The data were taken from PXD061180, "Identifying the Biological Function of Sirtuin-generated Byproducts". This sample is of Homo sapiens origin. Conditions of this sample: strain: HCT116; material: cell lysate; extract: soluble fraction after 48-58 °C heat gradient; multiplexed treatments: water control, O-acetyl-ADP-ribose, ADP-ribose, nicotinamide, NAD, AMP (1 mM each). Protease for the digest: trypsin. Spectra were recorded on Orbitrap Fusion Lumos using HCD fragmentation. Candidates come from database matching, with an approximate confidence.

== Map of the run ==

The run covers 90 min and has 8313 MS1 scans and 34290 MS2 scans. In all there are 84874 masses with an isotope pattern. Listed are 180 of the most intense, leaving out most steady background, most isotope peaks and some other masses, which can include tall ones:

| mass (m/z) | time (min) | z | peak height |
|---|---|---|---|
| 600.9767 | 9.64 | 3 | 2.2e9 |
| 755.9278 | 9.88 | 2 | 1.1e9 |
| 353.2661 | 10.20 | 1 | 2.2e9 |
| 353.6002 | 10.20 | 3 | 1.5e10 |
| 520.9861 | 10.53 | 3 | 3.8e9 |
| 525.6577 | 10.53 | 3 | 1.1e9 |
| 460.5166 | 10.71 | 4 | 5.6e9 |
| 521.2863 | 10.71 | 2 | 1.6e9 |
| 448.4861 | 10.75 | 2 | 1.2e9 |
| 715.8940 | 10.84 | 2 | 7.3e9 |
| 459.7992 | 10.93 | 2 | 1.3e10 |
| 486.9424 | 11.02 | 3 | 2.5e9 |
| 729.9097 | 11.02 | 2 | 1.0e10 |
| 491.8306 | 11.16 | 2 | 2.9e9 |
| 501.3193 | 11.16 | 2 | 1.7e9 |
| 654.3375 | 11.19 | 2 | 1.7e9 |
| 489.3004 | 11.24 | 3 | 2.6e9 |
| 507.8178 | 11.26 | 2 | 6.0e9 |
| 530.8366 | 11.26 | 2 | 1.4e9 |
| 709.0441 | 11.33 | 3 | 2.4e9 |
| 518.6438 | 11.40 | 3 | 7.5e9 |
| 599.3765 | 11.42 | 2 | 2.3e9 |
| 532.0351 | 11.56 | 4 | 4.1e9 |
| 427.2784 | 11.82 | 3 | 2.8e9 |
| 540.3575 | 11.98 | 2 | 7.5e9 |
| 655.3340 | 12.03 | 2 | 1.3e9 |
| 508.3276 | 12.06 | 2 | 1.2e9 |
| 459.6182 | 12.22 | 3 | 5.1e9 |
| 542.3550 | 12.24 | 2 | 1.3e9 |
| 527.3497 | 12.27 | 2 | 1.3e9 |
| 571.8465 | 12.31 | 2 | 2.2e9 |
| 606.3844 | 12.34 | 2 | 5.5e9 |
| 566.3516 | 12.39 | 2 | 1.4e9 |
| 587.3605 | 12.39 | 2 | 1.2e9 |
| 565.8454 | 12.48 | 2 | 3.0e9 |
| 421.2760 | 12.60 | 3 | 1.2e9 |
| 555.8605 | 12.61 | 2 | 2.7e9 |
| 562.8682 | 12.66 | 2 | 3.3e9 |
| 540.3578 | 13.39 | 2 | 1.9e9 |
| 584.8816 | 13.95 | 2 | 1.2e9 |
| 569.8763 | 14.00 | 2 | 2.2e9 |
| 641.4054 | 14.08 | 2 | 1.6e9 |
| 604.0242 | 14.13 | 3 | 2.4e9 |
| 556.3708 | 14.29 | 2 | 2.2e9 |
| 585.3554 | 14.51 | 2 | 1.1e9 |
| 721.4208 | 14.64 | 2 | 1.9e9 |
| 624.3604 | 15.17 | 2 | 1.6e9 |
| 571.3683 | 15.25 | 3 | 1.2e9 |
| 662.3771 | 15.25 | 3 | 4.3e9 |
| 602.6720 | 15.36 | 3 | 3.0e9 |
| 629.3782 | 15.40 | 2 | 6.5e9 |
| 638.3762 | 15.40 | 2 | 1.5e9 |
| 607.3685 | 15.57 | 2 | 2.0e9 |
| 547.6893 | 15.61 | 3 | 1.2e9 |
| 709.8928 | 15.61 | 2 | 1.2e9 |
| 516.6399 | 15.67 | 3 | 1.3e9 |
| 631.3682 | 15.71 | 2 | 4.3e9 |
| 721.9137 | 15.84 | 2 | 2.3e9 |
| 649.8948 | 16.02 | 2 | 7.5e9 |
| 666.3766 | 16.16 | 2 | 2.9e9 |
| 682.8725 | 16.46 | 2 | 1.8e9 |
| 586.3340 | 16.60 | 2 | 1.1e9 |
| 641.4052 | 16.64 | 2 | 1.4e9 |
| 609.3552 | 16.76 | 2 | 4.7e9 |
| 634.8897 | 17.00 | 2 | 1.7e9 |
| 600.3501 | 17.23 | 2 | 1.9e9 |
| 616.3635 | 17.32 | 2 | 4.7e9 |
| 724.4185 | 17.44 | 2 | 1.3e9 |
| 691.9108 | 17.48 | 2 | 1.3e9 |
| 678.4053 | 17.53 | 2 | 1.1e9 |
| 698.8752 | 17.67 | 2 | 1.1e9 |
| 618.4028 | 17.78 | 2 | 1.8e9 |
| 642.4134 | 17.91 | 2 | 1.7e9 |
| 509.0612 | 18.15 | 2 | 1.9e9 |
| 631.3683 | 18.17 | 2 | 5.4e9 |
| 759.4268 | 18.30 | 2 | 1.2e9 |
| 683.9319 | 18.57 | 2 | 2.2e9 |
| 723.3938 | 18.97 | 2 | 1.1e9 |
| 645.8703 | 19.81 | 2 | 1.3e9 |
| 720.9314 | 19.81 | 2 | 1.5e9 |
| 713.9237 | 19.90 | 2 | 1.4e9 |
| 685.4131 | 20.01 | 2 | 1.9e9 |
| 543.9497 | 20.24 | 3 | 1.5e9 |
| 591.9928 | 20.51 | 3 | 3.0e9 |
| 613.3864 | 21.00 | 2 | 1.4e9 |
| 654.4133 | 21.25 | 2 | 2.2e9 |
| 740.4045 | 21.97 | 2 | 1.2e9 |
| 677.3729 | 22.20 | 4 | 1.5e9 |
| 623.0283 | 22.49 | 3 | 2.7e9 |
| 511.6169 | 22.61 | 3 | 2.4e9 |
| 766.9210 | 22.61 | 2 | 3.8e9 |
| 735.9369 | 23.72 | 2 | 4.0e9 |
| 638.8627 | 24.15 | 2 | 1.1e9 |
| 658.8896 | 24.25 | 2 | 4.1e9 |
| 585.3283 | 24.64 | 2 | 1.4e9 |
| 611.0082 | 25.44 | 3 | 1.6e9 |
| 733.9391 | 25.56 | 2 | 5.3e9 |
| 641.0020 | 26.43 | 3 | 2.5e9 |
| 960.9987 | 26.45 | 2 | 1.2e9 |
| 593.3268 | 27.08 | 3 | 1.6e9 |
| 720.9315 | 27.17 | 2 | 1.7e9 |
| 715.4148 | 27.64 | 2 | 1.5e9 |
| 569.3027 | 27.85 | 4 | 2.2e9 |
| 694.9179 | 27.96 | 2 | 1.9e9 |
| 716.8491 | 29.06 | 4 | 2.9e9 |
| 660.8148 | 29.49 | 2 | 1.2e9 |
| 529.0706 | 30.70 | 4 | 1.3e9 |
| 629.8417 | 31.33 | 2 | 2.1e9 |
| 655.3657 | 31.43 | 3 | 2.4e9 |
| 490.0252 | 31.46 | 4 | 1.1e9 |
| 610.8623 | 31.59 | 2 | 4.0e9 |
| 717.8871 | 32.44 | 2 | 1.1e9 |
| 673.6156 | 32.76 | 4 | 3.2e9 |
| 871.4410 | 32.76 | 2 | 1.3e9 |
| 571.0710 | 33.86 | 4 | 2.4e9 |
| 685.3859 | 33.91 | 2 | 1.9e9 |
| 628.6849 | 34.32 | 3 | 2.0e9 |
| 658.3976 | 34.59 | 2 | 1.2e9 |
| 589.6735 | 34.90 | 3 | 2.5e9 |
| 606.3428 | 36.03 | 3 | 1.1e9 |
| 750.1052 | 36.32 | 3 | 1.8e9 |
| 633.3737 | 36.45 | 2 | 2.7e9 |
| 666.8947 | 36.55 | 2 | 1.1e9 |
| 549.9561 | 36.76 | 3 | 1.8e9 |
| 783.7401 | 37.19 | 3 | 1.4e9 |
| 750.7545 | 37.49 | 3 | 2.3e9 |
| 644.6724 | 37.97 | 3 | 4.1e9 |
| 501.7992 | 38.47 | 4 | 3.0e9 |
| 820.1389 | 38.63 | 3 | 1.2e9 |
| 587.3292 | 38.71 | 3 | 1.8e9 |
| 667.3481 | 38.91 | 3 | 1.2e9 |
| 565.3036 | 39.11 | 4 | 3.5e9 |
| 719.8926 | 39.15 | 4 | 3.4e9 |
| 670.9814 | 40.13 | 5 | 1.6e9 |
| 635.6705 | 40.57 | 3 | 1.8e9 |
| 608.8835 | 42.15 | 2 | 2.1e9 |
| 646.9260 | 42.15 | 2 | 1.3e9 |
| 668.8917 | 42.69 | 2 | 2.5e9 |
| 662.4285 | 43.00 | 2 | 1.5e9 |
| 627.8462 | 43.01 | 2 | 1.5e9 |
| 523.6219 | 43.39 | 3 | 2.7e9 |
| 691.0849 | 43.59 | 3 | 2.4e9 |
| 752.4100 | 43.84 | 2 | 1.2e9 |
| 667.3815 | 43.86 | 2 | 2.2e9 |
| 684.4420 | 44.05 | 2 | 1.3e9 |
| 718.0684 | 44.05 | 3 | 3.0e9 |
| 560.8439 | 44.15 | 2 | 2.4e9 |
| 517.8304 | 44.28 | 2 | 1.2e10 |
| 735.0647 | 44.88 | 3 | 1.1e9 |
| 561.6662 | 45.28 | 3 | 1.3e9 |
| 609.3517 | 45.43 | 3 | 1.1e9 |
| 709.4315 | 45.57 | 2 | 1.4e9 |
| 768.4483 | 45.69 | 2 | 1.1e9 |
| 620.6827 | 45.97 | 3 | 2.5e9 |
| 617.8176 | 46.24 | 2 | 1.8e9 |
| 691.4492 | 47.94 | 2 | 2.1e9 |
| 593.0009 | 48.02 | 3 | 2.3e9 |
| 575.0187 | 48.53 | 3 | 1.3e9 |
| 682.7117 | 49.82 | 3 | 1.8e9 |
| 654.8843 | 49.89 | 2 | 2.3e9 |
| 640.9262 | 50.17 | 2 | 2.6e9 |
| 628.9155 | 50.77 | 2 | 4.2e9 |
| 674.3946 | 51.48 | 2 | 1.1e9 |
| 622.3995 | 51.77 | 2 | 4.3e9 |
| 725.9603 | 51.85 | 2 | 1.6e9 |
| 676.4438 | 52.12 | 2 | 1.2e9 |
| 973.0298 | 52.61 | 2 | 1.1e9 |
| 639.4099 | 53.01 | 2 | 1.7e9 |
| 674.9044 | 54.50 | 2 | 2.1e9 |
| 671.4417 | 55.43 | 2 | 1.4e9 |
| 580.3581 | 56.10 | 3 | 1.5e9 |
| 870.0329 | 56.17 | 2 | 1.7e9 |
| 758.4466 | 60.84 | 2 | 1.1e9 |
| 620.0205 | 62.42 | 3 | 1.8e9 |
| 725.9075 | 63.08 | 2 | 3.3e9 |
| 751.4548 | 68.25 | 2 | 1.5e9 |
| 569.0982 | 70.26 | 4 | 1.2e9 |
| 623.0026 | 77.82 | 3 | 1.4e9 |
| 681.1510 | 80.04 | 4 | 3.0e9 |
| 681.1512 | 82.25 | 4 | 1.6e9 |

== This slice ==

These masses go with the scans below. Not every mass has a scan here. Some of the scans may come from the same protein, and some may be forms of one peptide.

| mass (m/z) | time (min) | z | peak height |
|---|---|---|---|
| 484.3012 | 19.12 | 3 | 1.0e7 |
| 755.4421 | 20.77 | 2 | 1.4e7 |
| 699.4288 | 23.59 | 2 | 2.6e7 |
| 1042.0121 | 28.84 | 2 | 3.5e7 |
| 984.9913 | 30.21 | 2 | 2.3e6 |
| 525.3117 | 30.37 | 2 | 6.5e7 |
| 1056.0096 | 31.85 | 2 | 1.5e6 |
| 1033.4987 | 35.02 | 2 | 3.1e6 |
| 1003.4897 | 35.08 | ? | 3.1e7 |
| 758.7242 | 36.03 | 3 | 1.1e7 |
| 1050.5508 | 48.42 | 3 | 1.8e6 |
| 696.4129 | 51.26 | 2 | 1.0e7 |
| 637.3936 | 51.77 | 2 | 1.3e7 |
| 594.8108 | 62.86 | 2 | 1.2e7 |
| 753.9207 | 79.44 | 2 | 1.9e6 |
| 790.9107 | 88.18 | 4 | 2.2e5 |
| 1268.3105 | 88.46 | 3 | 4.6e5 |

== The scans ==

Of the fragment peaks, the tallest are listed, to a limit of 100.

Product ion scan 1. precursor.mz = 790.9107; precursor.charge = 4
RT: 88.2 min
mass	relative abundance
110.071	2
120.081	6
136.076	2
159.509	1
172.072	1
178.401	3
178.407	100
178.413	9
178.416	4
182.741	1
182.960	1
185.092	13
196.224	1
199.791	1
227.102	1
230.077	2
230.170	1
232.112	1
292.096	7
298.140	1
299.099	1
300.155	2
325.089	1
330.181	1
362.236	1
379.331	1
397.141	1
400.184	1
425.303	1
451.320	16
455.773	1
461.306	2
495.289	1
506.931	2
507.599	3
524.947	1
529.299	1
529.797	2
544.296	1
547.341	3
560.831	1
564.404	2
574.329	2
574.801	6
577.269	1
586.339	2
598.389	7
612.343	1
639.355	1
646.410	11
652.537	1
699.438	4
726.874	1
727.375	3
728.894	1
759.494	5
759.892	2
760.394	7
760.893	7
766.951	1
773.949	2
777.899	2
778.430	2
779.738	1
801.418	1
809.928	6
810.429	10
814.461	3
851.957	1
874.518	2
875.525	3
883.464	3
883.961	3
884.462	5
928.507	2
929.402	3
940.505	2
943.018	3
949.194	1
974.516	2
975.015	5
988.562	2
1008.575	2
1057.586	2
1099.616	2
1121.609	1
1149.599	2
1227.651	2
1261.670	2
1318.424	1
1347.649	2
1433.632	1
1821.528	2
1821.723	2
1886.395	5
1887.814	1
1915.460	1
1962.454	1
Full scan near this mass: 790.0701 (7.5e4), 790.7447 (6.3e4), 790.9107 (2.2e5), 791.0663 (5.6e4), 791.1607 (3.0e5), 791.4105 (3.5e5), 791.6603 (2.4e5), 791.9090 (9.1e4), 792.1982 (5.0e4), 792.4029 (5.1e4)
Proposed sequence: (+304.21)-ELVLDNC(+57.02)LC(+57.02)VNGEIEGLNDTFK(+304.21)
Estimated probability: 99%
Fragment matches: {"120.081": "imm(F)", "451.320": "y1", "547.341": "b2", "598.389": "y2", "646.410": "b3", "699.438": "y3", "726.874": "y10-NH3++", "759.494": "b4", "814.461": "y4", "874.518": "b5", "928.507": "y5", "988.562": "b6", "1227.651": "y8", "1261.670": "b8"}

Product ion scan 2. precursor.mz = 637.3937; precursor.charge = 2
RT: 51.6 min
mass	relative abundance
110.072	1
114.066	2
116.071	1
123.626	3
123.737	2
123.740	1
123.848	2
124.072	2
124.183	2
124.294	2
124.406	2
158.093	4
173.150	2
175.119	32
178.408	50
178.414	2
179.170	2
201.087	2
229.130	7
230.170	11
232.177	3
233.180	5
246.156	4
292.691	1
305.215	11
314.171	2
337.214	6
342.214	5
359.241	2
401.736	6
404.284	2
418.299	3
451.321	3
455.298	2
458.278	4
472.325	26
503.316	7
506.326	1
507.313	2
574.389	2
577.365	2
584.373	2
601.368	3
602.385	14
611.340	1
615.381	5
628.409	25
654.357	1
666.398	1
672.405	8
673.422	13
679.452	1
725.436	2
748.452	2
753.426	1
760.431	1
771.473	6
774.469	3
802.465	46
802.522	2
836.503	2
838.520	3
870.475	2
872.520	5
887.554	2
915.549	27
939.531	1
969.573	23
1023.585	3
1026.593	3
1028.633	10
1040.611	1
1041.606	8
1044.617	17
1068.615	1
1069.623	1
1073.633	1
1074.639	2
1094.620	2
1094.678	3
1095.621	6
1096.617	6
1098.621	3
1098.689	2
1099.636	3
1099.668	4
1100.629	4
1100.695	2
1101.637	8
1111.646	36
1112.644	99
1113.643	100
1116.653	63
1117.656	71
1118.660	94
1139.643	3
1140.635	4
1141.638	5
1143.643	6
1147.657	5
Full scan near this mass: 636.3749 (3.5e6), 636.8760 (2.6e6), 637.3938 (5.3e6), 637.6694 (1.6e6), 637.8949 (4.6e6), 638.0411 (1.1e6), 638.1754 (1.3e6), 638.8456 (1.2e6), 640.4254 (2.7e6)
Proposed sequence: (+304.21)-PTVAELLAR
Estimated probability: 99%
Fragment matches: {"158.093": "y1-NH3", "175.119": "y1", "229.130": "y2-NH3", "246.156": "y2", "305.215": "intact tag", "314.171": "internal AEL", "342.214": "y3-NH3", "359.241": "y3", "455.298": "y4-NH3", "472.325": "y4", "503.316": "b2", "574.389": "a3", "584.373": "b3-H2O", "601.368": "y5", "602.385": "b3", "672.405": "y6", "673.422": "b4", "771.473": "y7", "774.469": "a5", "802.465": "b5", "872.520": "y8", "887.554": "a6", "915.549": "b6", "1028.633": "b7", "1099.668": "b8"}

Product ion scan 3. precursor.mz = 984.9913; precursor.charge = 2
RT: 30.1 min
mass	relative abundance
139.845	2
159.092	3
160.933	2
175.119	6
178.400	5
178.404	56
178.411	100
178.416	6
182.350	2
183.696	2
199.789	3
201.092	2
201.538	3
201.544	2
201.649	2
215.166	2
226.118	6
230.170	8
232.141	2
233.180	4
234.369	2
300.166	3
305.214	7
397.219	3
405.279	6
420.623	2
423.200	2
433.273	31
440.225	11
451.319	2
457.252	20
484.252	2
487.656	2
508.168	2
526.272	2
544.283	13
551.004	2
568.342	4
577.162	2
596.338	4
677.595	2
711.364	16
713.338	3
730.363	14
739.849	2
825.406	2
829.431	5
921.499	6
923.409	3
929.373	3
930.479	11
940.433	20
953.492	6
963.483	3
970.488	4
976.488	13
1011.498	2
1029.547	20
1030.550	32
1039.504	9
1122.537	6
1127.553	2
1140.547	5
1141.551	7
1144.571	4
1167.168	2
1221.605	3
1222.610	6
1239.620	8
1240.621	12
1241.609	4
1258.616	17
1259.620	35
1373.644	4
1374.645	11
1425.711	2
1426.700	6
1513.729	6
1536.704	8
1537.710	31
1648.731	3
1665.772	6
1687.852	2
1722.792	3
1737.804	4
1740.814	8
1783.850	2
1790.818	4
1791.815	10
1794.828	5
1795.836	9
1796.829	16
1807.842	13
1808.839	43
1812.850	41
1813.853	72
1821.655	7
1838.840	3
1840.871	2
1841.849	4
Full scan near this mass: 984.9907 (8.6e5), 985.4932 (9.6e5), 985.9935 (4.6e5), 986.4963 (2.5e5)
Proposed sequence: (+304.21)-QYDNDVTVWSPQGR
Estimated probability: 99%
Fragment matches: {"159.092": "imm(W)", "175.119": "y1", "232.141": "y2", "305.214": "intact tag", "405.279": "a1", "433.273": "b1", "440.225": "y4-NH3", "457.252": "y4", "508.168": "internal YDND", "526.272": "y5-H2O", "544.283": "y5", "568.342": "a2", "596.338": "b2", "711.364": "b3", "713.338": "y6-NH3", "730.363": "y6", "825.406": "b4", "829.431": "y7", "923.409": "b5-NH3", "930.479": "y8", "940.433": "b5", "1029.547": "y9", "1039.504": "b6", "1122.537": "b7-H2O", "1127.553": "y10-NH3", "1140.547": "b7", "1141.551": "b7 13C", "1144.571": "y10", "1221.605": "b8-H2O", "1239.620": "b8", "1258.616": "y11", "1373.644": "y12", "1536.704": "y13"}

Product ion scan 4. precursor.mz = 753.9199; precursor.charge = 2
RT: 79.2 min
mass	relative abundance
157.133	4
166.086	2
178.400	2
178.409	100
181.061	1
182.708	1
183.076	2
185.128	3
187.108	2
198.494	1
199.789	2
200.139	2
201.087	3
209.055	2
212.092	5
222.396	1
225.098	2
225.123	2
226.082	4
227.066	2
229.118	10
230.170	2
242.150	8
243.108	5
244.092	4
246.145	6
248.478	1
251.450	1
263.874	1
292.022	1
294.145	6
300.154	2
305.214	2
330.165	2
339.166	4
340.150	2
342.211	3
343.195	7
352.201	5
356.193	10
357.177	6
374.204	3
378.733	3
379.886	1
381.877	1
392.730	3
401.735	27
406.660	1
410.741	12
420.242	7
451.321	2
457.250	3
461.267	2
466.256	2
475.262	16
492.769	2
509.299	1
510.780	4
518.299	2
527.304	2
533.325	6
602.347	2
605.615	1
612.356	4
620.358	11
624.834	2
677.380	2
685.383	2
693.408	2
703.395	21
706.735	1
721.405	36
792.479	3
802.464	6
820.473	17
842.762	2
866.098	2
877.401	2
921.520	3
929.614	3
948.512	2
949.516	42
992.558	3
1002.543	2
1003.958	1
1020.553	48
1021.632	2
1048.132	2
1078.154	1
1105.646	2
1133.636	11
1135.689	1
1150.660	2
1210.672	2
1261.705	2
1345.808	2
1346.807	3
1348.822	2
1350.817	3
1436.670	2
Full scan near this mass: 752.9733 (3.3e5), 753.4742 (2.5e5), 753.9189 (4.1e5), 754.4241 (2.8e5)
Proposed sequence: (+304.21)-DLSTVEALQNL
Estimated probability: 99%
Fragment matches: {"157.133": "internal AL-CO", "183.076": "internal EA-H2O", "185.128": "internal AL", "201.087": "internal EA", "229.118": "y2-NH3", "242.150": "internal LQ", "243.108": "internal QN", "246.145": "y2", "300.154": "internal VEA", "305.214": "intact tag", "330.165": "internal TVE", "356.193": "y3-H2O", "357.177": "y3-NH3", "374.204": "y3", "420.242": "b1", "533.325": "b2", "602.347": "b3-H2O", "620.358": "b3", "693.408": "a4", "703.395": "b4-H2O", "721.405": "b4", "792.479": "a5", "802.464": "b5-H2O", "820.473": "b5", "921.520": "a6", "949.516": "b6", "992.558": "a7", "1002.543": "b7-H2O", "1020.553": "b7", "1105.646": "a8", "1133.636": "b8", "1261.705": "b9"}

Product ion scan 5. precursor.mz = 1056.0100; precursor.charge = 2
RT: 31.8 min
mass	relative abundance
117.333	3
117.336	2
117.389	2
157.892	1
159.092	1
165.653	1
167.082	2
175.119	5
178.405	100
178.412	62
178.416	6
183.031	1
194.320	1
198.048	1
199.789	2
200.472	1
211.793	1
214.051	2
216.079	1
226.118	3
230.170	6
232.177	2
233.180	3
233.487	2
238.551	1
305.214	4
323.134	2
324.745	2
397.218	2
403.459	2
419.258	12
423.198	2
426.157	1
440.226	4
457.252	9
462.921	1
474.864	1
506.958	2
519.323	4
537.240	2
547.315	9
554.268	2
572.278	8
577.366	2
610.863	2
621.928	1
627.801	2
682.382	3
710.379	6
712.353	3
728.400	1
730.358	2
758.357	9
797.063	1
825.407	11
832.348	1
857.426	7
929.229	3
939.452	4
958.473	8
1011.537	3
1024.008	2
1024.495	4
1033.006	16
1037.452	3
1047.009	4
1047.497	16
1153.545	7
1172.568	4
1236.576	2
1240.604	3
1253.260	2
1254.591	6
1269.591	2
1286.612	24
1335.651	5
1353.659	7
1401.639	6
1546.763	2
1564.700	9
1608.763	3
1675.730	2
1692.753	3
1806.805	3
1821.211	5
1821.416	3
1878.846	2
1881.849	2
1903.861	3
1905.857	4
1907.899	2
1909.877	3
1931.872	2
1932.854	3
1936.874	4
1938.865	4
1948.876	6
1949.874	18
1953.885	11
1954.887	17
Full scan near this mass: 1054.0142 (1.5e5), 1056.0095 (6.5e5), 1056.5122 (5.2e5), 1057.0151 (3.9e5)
Against scan 3, this peptide measures about 142.04 Da heavier. Shared peaks include that scan's y1 and y4. Shifted by that mass: that scan's y10 to 1286.612 (y11 here).
Proposed sequence: (+304.21)-NQYDNDVTVWS(+27.99)PQGR
Estimated probability: 90%
Fragment matches: {"159.092": "imm(W)", "175.119": "y1", "305.214": "intact tag", "419.258": "b1", "440.226": "y4-NH3", "457.252": "y4", "519.323": "a2", "547.315": "b2", "554.268": "y5-H2O", "572.278": "y5", "682.382": "a3", "710.379": "b3", "758.357": "y6", "825.407": "b4", "857.426": "y7", "939.452": "b5", "958.473": "y8", "1037.452": "b6-NH3", "1047.009": "precursor-H2O++", "1047.497": "precursor-NH3++", "1153.545": "b7", "1172.568": "y10", "1236.576": "b8-H2O", "1254.591": "b8", "1269.591": "y11-NH3", "1286.612": "y11", "1335.651": "b9-H2O", "1353.659": "b9", "1401.639": "y12", "1564.700": "y13", "1675.730": "y14-NH3", "1692.753": "y14"}

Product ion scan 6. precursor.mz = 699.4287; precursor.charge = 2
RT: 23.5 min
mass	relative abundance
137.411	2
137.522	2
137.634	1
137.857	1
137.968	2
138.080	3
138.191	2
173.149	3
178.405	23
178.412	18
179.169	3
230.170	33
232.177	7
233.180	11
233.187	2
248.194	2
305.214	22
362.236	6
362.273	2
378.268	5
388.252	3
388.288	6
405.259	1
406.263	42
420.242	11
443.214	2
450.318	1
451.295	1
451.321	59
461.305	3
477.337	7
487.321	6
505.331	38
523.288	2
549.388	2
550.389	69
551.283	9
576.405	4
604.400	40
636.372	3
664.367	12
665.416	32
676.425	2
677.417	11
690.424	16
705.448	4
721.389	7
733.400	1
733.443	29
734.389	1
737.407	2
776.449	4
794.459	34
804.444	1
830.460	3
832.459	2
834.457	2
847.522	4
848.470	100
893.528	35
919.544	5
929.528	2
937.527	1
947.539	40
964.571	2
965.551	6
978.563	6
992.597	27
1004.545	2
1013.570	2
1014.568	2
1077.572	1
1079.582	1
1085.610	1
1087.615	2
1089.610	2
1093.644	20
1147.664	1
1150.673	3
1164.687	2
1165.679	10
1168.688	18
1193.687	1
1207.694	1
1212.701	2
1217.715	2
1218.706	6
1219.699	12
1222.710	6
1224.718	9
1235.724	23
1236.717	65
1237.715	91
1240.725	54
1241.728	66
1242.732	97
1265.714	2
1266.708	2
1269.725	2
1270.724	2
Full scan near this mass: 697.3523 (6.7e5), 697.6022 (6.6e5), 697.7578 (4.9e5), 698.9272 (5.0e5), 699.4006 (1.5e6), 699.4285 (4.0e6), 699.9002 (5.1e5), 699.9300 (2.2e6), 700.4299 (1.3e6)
Proposed sequence: (+304.21)-TVVEDVK(+304.21)
Estimated probability: 99%
Fragment matches: {"305.214": "intact tag", "378.268": "a1", "406.263": "b1", "443.214": "internal VVED", "451.321": "y1", "477.337": "a2", "487.321": "b2-H2O", "505.331": "b2", "550.389": "y2", "576.405": "a3", "604.400": "b3", "665.416": "y3", "690.424": "precursor-H2O++", "705.448": "a4", "733.443": "b4", "776.449": "y4-H2O", "794.459": "y4", "830.460": "b5-H2O", "848.470": "b5", "893.528": "y5", "919.544": "a6", "929.528": "b6-H2O", "947.539": "b6", "992.597": "y6"}

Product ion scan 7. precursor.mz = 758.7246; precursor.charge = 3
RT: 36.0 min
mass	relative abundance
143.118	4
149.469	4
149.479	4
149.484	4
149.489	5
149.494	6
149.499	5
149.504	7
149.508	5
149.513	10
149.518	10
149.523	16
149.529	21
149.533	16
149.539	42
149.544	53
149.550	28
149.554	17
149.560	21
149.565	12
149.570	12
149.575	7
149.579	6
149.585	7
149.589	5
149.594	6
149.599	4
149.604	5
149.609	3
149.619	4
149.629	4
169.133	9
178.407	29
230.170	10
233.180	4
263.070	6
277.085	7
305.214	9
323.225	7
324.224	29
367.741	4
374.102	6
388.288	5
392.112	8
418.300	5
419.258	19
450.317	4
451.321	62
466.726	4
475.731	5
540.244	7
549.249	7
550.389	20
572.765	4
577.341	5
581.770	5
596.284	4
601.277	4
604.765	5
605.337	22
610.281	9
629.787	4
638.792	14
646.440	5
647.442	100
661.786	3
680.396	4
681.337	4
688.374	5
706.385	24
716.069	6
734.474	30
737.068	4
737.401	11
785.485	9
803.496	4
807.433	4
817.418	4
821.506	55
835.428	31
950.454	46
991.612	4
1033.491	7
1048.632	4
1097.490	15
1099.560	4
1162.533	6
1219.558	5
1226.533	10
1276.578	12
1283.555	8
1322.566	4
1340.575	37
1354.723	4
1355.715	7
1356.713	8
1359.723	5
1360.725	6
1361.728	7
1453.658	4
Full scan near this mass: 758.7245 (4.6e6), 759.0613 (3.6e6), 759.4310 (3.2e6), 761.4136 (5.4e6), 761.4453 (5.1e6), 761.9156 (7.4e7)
Proposed sequence: (+304.21)-NWTEDM(+15.99)EGGISSPVK(+304.21)
Estimated probability: 99%
Fragment matches: {"263.070": "internal DM(+15.99)", "277.085": "internal M(+15.99)E", "305.214": "intact tag", "324.224": "y3++", "367.741": "y4++", "374.102": "internal EDM(+15.99)-H2O", "392.112": "internal EDM(+15.99)", "419.258": "b1", "451.321": "y1", "550.389": "y2", "577.341": "a2", "605.337": "b2", "647.442": "y3", "688.374": "b3-H2O", "706.385": "b3", "734.474": "y4", "803.496": "y5-H2O", "807.433": "a4", "817.418": "b4-H2O", "821.506": "y5", "835.428": "b4", "950.454": "b5", "991.612": "y7", "1033.491": "b6-CH4SO", "1048.632": "y8", "1097.490": "b6", "1162.533": "b7-CH4SO", "1219.558": "b8-CH4SO", "1226.533": "b7", "1276.578": "b9-CH4SO", "1283.555": "b8", "1322.566": "b9-H2O", "1340.575": "b9", "1453.658": "b10"}

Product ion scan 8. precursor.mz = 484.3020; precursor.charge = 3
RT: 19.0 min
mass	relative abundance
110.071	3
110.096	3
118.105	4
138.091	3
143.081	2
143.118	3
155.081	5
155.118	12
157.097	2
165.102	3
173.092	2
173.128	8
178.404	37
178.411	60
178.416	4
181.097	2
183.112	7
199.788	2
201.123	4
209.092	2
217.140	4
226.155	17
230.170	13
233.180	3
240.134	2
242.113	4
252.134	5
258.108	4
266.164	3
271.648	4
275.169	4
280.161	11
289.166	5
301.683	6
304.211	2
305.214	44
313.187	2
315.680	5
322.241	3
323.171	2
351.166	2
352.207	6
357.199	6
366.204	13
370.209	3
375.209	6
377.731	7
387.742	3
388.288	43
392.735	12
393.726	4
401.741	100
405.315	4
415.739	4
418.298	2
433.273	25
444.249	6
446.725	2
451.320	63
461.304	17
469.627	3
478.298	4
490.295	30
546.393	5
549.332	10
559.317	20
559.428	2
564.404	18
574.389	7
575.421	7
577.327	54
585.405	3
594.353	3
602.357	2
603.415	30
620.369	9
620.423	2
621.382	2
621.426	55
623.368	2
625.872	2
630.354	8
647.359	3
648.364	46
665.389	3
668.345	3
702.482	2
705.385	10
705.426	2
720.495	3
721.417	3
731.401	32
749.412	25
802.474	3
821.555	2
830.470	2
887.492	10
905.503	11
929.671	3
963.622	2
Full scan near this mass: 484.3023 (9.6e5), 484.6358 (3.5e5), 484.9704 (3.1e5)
Proposed sequence: no confident match

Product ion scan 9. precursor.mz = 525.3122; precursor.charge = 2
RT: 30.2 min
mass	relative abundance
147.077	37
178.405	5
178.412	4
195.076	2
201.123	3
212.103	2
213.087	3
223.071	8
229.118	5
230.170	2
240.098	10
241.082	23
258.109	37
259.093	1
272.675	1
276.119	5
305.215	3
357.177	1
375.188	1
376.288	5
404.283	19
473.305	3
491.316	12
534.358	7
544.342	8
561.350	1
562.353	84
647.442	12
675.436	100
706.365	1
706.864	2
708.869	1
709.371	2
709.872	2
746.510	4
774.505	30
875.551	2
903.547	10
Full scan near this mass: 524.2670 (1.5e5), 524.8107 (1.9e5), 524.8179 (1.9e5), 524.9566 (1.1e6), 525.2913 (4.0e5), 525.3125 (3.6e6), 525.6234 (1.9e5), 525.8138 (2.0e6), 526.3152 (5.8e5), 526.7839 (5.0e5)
Proposed sequence: (+304.21)-VSAIVEQ
Estimated probability: 99%
Fragment matches: {"147.077": "y1", "201.123": "internal VE-CO", "229.118": "internal VE", "258.109": "y2-H2O", "259.093": "y2-NH3", "276.119": "y2", "305.215": "intact tag", "357.177": "y3-H2O", "375.188": "y3", "376.288": "a1", "404.283": "b1", "473.305": "b2-H2O", "491.316": "b2", "534.358": "a3", "544.342": "b3-H2O", "562.353": "b3", "647.442": "a4", "675.436": "b4", "746.510": "a5", "774.505": "b5", "875.551": "a6", "903.547": "b6"}

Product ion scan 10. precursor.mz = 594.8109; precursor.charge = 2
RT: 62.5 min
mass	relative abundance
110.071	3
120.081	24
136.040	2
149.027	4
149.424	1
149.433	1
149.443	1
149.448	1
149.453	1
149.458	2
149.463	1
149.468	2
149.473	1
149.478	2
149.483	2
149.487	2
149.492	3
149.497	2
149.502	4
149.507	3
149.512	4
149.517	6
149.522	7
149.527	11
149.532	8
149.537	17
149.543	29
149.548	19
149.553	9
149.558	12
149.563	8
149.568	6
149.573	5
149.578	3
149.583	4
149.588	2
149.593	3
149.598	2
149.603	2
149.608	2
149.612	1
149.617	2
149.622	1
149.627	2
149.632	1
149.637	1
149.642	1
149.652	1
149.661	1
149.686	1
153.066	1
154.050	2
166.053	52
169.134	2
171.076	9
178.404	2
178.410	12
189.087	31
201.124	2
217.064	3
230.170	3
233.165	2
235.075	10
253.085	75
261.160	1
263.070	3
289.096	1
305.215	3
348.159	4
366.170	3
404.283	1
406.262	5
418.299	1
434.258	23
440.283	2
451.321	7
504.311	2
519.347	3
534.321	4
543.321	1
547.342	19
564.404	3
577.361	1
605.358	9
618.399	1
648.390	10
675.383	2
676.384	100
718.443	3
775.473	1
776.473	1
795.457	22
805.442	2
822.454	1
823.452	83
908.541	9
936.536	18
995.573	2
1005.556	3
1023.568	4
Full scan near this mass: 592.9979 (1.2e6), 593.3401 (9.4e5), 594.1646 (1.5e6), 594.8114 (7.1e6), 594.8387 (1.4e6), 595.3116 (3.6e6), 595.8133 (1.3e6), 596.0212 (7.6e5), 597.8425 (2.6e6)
Proposed sequence: (+304.21)-ELEFLSM(+15.99)
Estimated probability: 99%
Fragment matches: {"120.081": "imm(F)", "166.053": "y1", "189.087": "y2-CH4SO", "201.124": "internal LS", "233.165": "internal FL-CO", "235.075": "y2-H2O", "253.085": "y2", "261.160": "internal FL", "305.215": "intact tag", "348.159": "y3-H2O", "366.170": "y3", "406.262": "a1", "434.258": "b1", "519.347": "a2", "547.342": "b2", "648.390": "a3", "676.384": "b3", "795.457": "a4", "805.442": "b4-H2O", "823.452": "b4", "908.541": "a5", "936.536": "b5", "995.573": "a6", "1005.556": "b6-H2O", "1023.568": "b6"}

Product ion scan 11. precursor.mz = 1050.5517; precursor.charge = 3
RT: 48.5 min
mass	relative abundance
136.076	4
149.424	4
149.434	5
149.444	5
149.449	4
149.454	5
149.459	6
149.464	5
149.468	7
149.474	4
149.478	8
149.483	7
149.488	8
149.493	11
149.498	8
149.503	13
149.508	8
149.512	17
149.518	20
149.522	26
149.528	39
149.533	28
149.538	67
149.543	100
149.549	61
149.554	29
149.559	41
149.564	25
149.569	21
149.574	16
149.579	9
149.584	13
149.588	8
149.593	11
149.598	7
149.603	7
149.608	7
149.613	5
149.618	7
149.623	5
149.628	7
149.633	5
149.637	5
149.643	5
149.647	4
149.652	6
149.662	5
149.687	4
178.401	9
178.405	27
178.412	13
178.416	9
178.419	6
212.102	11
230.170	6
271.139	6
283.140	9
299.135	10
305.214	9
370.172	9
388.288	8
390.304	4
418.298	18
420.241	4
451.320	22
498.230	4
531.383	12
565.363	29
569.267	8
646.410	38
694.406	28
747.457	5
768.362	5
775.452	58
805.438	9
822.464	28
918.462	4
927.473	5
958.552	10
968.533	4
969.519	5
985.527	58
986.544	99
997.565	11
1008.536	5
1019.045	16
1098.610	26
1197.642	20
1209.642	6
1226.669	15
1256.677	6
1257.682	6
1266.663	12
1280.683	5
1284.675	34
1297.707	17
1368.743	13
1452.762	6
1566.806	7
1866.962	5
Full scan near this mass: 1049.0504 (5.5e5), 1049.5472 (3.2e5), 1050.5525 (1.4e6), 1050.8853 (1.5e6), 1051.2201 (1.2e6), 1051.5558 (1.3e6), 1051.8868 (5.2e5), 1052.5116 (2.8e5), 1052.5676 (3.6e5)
Proposed sequence: (+304.21)-LLDEPNPNSPANSQAAQLYQENK(+304.21)
Estimated probability: 99%
Fragment matches: {"136.076": "imm(Y)", "271.139": "internal QAA", "283.140": "internal PAN", "299.135": "internal PNS", "305.214": "intact tag", "370.172": "internal NSPA", "390.304": "a1", "418.298": "b1", "451.320": "y1", "498.230": "internal PANSQ", "531.383": "b2", "565.363": "y2", "569.267": "internal PANSQA", "646.410": "b3", "694.406": "y3", "747.457": "a4", "775.452": "b4", "805.438": "y4-NH3", "822.464": "y4", "958.552": "a6", "968.533": "b6-H2O", "969.519": "b6-NH3", "985.527": "y5", "986.544": "b6", "1098.610": "y6", "1197.642": "b8", "1209.642": "y7-NH3", "1226.669": "y7", "1256.677": "a9", "1257.682": "a9 13C", "1266.663": "b9-H2O", "1280.683": "y8-NH3", "1284.675": "b9", "1297.707": "y8", "1368.743": "y9", "1452.762": "b11", "1566.806": "b12"}

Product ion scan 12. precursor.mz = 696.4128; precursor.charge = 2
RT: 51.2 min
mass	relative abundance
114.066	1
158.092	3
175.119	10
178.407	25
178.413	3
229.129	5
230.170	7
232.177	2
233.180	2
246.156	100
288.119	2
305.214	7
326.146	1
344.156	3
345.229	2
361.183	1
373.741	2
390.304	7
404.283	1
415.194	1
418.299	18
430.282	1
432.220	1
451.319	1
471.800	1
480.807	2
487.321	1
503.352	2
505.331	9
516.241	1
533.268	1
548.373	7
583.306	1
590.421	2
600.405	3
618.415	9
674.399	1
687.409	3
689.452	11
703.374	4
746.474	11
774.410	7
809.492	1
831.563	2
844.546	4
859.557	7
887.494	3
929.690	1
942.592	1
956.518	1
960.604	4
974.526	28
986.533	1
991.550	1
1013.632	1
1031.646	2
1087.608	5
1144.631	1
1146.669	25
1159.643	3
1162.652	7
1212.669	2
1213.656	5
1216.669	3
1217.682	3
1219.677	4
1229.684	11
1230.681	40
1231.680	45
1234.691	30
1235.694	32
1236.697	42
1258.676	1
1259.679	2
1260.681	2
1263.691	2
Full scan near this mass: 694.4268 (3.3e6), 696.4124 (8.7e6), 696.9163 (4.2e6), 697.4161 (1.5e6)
Proposed sequence: (+304.21)-ISIAGLTADAR
Estimated probability: 99%
Fragment matches: {"158.092": "y1-NH3", "175.119": "y1", "229.129": "y2-NH3", "246.156": "y2", "288.119": "internal TAD", "305.214": "intact tag", "344.156": "y3-NH3", "361.183": "y3", "390.304": "a1", "415.194": "y4-NH3", "418.299": "b1", "432.220": "y4", "487.321": "b2-H2O", "505.331": "b2", "516.241": "y5-NH3", "533.268": "y5", "590.421": "a3", "600.405": "b3-H2O", "618.415": "b3", "687.409": "precursor-H2O++", "689.452": "b4", "703.374": "y7", "746.474": "b5", "774.410": "y8", "831.563": "a6", "859.557": "b6", "887.494": "y9", "942.592": "b7-H2O", "956.518": "y10-H2O", "960.604": "b7", "974.526": "y10", "1013.632": "b8-H2O", "1031.646": "b8", "1146.669": "b9"}

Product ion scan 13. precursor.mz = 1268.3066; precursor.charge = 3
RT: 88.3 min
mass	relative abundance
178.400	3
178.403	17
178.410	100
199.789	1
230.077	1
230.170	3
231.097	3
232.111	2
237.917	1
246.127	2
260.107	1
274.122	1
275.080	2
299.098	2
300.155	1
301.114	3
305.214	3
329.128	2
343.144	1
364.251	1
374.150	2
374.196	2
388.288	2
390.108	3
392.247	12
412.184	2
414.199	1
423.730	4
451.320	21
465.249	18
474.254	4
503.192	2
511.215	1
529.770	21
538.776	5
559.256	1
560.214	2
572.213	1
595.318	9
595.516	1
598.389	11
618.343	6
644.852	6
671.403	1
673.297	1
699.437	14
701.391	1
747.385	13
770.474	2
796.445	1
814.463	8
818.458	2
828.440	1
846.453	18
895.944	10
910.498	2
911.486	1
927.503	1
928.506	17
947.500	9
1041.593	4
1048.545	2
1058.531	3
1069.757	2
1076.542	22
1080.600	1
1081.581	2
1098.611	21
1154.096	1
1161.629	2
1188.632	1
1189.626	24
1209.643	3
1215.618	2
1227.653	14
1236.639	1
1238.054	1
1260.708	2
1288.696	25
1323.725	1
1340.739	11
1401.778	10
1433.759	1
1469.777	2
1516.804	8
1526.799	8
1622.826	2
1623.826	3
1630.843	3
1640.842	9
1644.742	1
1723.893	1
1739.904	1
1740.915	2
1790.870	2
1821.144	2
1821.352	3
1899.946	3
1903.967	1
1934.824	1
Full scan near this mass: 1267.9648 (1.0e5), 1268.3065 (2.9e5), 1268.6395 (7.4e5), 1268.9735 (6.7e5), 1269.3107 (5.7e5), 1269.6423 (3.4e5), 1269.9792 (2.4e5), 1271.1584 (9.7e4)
Compared with scan 1, the neutral mass is about 642.28 Da heavier. Shared peaks include that scan's y1, y2, y3, y4, y5 and y8. Moved by the same mass: that scan's b2 to 1189.626 (b8 here), b3 to 1288.696 (b9 here), b4 to 1401.778 (b10 here), b5 to 1516.804 (b11 here), b6 to 1630.843 (b12 here).
Proposed sequence: (+304.21)-SPEEVTELVLDNC(+57.02)LC(+57.02)VNGEIEGLNDTFK(+304.21)
Estimated probability: 99%
Fragment matches: {"230.077": "internal DN", "231.097": "internal TE", "232.111": "internal C(+57.02)V-CO", "246.127": "internal C(+57.02)L-CO", "260.107": "internal C(+57.02)V", "274.122": "internal C(+57.02)L", "275.080": "internal NC(+57.02)", "300.155": "internal GEI", "301.114": "internal NGE", "305.214": "intact tag", "364.251": "a1", "374.150": "internal C(+57.02)VN", "390.108": "internal DNC(+57.02)", "392.247": "b1", "414.199": "internal NGEI", "451.320": "y1", "503.192": "internal LDNC(+57.02)", "598.389": "y2", "618.343": "b3", "699.437": "y3", "747.385": "b4", "796.445": "y4-H2O", "814.463": "y4", "818.458": "a5", "828.440": "b5-H2O", "846.453": "b5", "910.498": "y5-H2O", "911.486": "y5-NH3", "928.506": "y5", "947.500": "b6", "1041.593": "y6", "1048.545": "a7", "1058.531": "b7-H2O", "1076.542": "b7", "1080.600": "y7-H2O", "1081.581": "y7-NH3", "1098.611": "y7", "1161.629": "a8", "1189.626": "b8", "1209.643": "y8-H2O", "1227.653": "y8", "1260.708": "a9", "1288.696": "b9", "1340.739": "y9", "1401.778": "b10", "1469.777": "y10", "1516.804": "b11", "1526.799": "y11", "1622.826": "y12-H2O", "1623.826": "y12-NH3", "1630.843": "b12", "1640.842": "y12", "1739.904": "y13", "1740.915": "y13 13C", "1790.870": "b13", "1899.946": "y14", "1903.967": "b14"}

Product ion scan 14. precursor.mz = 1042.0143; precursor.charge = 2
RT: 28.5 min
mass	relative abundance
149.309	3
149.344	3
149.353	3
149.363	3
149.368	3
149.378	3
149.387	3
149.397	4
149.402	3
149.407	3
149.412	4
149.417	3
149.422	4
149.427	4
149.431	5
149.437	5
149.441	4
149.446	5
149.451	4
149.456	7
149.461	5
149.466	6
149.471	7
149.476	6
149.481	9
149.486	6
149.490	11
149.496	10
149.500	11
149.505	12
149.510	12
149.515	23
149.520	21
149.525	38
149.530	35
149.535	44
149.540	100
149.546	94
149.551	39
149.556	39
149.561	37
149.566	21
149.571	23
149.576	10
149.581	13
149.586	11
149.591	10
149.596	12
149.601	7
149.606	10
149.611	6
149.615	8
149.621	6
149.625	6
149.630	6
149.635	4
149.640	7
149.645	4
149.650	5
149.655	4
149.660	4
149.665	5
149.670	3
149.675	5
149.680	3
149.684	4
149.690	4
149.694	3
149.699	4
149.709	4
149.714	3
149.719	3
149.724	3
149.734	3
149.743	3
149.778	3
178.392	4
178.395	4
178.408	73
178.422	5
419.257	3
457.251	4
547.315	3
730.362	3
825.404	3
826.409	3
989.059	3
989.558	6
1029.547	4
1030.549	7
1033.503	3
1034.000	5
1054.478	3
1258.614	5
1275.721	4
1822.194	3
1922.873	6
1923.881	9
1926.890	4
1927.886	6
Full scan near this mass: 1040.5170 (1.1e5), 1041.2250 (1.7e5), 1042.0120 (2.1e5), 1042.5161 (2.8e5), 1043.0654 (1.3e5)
Against scan 5, the neutral mass is about 27.99 Da lighter. Shared peaks include that scan's b1, b2, b4 and y4. Shifted by that mass: scan 5's y6 to 730.362, y11 to 1258.614.
Proposed sequence: (+304.21)-NQYDNDVTVWSPQGR
Estimated probability: 90%
Fragment matches: {"419.257": "b1", "457.251": "y4", "547.315": "b2", "730.362": "y6", "825.404": "b4", "1029.547": "y9", "1033.503": "precursor-NH3++", "1034.000": "precursor-NH3++ 13C", "1054.478": "b6", "1258.614": "y11"}

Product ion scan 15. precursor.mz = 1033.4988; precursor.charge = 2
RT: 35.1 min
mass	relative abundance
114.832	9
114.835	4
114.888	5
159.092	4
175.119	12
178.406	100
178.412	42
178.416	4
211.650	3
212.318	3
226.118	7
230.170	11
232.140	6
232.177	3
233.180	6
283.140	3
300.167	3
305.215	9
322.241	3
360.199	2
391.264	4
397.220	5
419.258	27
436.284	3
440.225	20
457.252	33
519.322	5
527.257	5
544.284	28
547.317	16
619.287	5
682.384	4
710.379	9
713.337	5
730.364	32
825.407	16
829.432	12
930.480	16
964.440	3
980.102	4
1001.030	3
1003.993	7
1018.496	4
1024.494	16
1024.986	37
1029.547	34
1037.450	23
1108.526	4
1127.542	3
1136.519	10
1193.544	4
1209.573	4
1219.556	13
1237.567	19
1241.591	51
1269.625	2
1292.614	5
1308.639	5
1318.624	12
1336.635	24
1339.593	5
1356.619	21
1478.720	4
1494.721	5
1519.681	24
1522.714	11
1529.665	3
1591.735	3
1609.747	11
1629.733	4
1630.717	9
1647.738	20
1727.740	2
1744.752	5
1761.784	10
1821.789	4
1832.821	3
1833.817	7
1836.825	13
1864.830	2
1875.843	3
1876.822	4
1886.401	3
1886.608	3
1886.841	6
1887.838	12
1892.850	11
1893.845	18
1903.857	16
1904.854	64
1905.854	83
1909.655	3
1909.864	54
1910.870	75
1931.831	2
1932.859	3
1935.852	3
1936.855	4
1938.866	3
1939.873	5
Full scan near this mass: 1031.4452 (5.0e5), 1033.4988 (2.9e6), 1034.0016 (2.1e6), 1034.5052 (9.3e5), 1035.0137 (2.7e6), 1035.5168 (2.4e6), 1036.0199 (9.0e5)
Against scan 14, the neutral mass is about 17.03 Da lighter. Recurring here: scan 14's b1, b2, b4, y4, y6 and y9. Moved by the same mass: that scan's b6 to 1037.450, y11 to 1241.591.
Proposed sequence: (+304.21)-NQYDN(-17.03)DVTVWSPQGR
Estimated probability: 70%
Fragment matches: {"159.092": "imm(W)", "175.119": "y1", "226.118": "internal PQ", "232.140": "y2", "283.140": "internal PQG", "305.215": "intact tag", "360.199": "y3", "391.264": "a1", "419.258": "b1", "440.225": "y4-NH3", "457.252": "y4", "519.322": "a2", "527.257": "y5-NH3", "544.284": "y5", "547.317": "b2", "682.384": "a3", "710.379": "b3", "713.337": "y6-NH3", "730.364": "y6", "825.407": "b4", "829.432": "y7", "930.480": "y8", "1024.494": "precursor-H2O++", "1024.986": "precursor-NH3++", "1029.547": "y9", "1037.450": "b6", "1108.526": "a7", "1127.542": "y10-NH3", "1136.519": "b7", "1209.573": "a8", "1219.556": "b8-H2O", "1237.567": "b8", "1241.591": "y11", "1308.639": "a9", "1318.624": "b9-H2O", "1336.635": "b9", "1339.593": "y12-NH3", "1356.619": "y12", "1494.721": "a10", "1519.681": "y13", "1522.714": "b10", "1591.735": "b11-H2O", "1609.747": "b11", "1629.733": "y14-H2O", "1630.717": "y14-NH3", "1647.738": "y14"}

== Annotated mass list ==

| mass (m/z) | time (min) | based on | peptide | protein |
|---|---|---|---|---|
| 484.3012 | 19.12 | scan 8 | unknown | - |
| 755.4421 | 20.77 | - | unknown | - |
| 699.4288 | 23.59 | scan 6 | (+304.21)-TVVEDVK(+304.21) | MSI2 |
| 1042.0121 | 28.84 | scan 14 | (+304.21)-NQYDNDVTVWSPQGR | PSMA1 |
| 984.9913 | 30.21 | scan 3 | (+304.21)-QYDNDVTVWSPQGR | PSMA1 |
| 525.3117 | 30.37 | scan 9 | (+304.21)-VSAIVEQ | UBE2B (or a close relative) |
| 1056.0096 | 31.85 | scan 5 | (+304.21)-NQYDNDVTVWS(+27.99)PQGR | PSMA1 |
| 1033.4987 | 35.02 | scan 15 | (+304.21)-NQYDN(-17.03)DVTVWSPQGR (uncertain) | PSMA1, if the peptide is right |
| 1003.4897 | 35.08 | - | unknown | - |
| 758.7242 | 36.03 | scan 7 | (+304.21)-NWTEDM(+15.99)EGGISSPVK(+304.21) | NFIC |
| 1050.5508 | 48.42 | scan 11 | (+304.21)-LLDEPNPNSPANSQAAQLYQENK(+304.21) | UBE2B (or a close relative) |
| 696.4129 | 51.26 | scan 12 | (+304.21)-ISIAGLTADAR | PSMA1 |
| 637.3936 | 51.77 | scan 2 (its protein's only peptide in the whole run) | (+304.21)-PTVAELLAR | PHACTR4 (rests on one peptide) |
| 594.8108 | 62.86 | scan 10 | (+304.21)-ELEFLSM(+15.99) | ANP32E |
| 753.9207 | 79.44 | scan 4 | (+304.21)-DLSTVEALQNL | ANP32E |
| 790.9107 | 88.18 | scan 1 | (+304.21)-ELVLDNC(+57.02)LC(+57.02)VNGEIEGLNDTFK(+304.21) | ANP32E |
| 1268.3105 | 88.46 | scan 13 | (+304.21)-SPEEVTELVLDNC(+57.02)LC(+57.02)VNGEIEGLNDTFK(+304.21) | ANP32E |

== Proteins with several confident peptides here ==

- Scans 1, 4, 10 and 13: 4 peptides of Acidic leucine-rich nuclear phosphoprotein 32 family member E (ANP32E, Q9BTT0). These scans cover residues 15-49 and 102-112 of its 268 residues.
- Scans 3, 5, 12 and 14: 3 peptides of Proteasome subunit alpha type-1 (PSMA1, P25786). These scans cover residues 4-18 and 72-82 of its 263 residues. Scan 15 may belong here too.
- Scans 9 and 11: 2 peptides of Ubiquitin-conjugating enzyme E2 B (UBE2B, P63146). These scans cover residues 112-134 and 141-147 of its 152 residues. Each could also come from a close relative.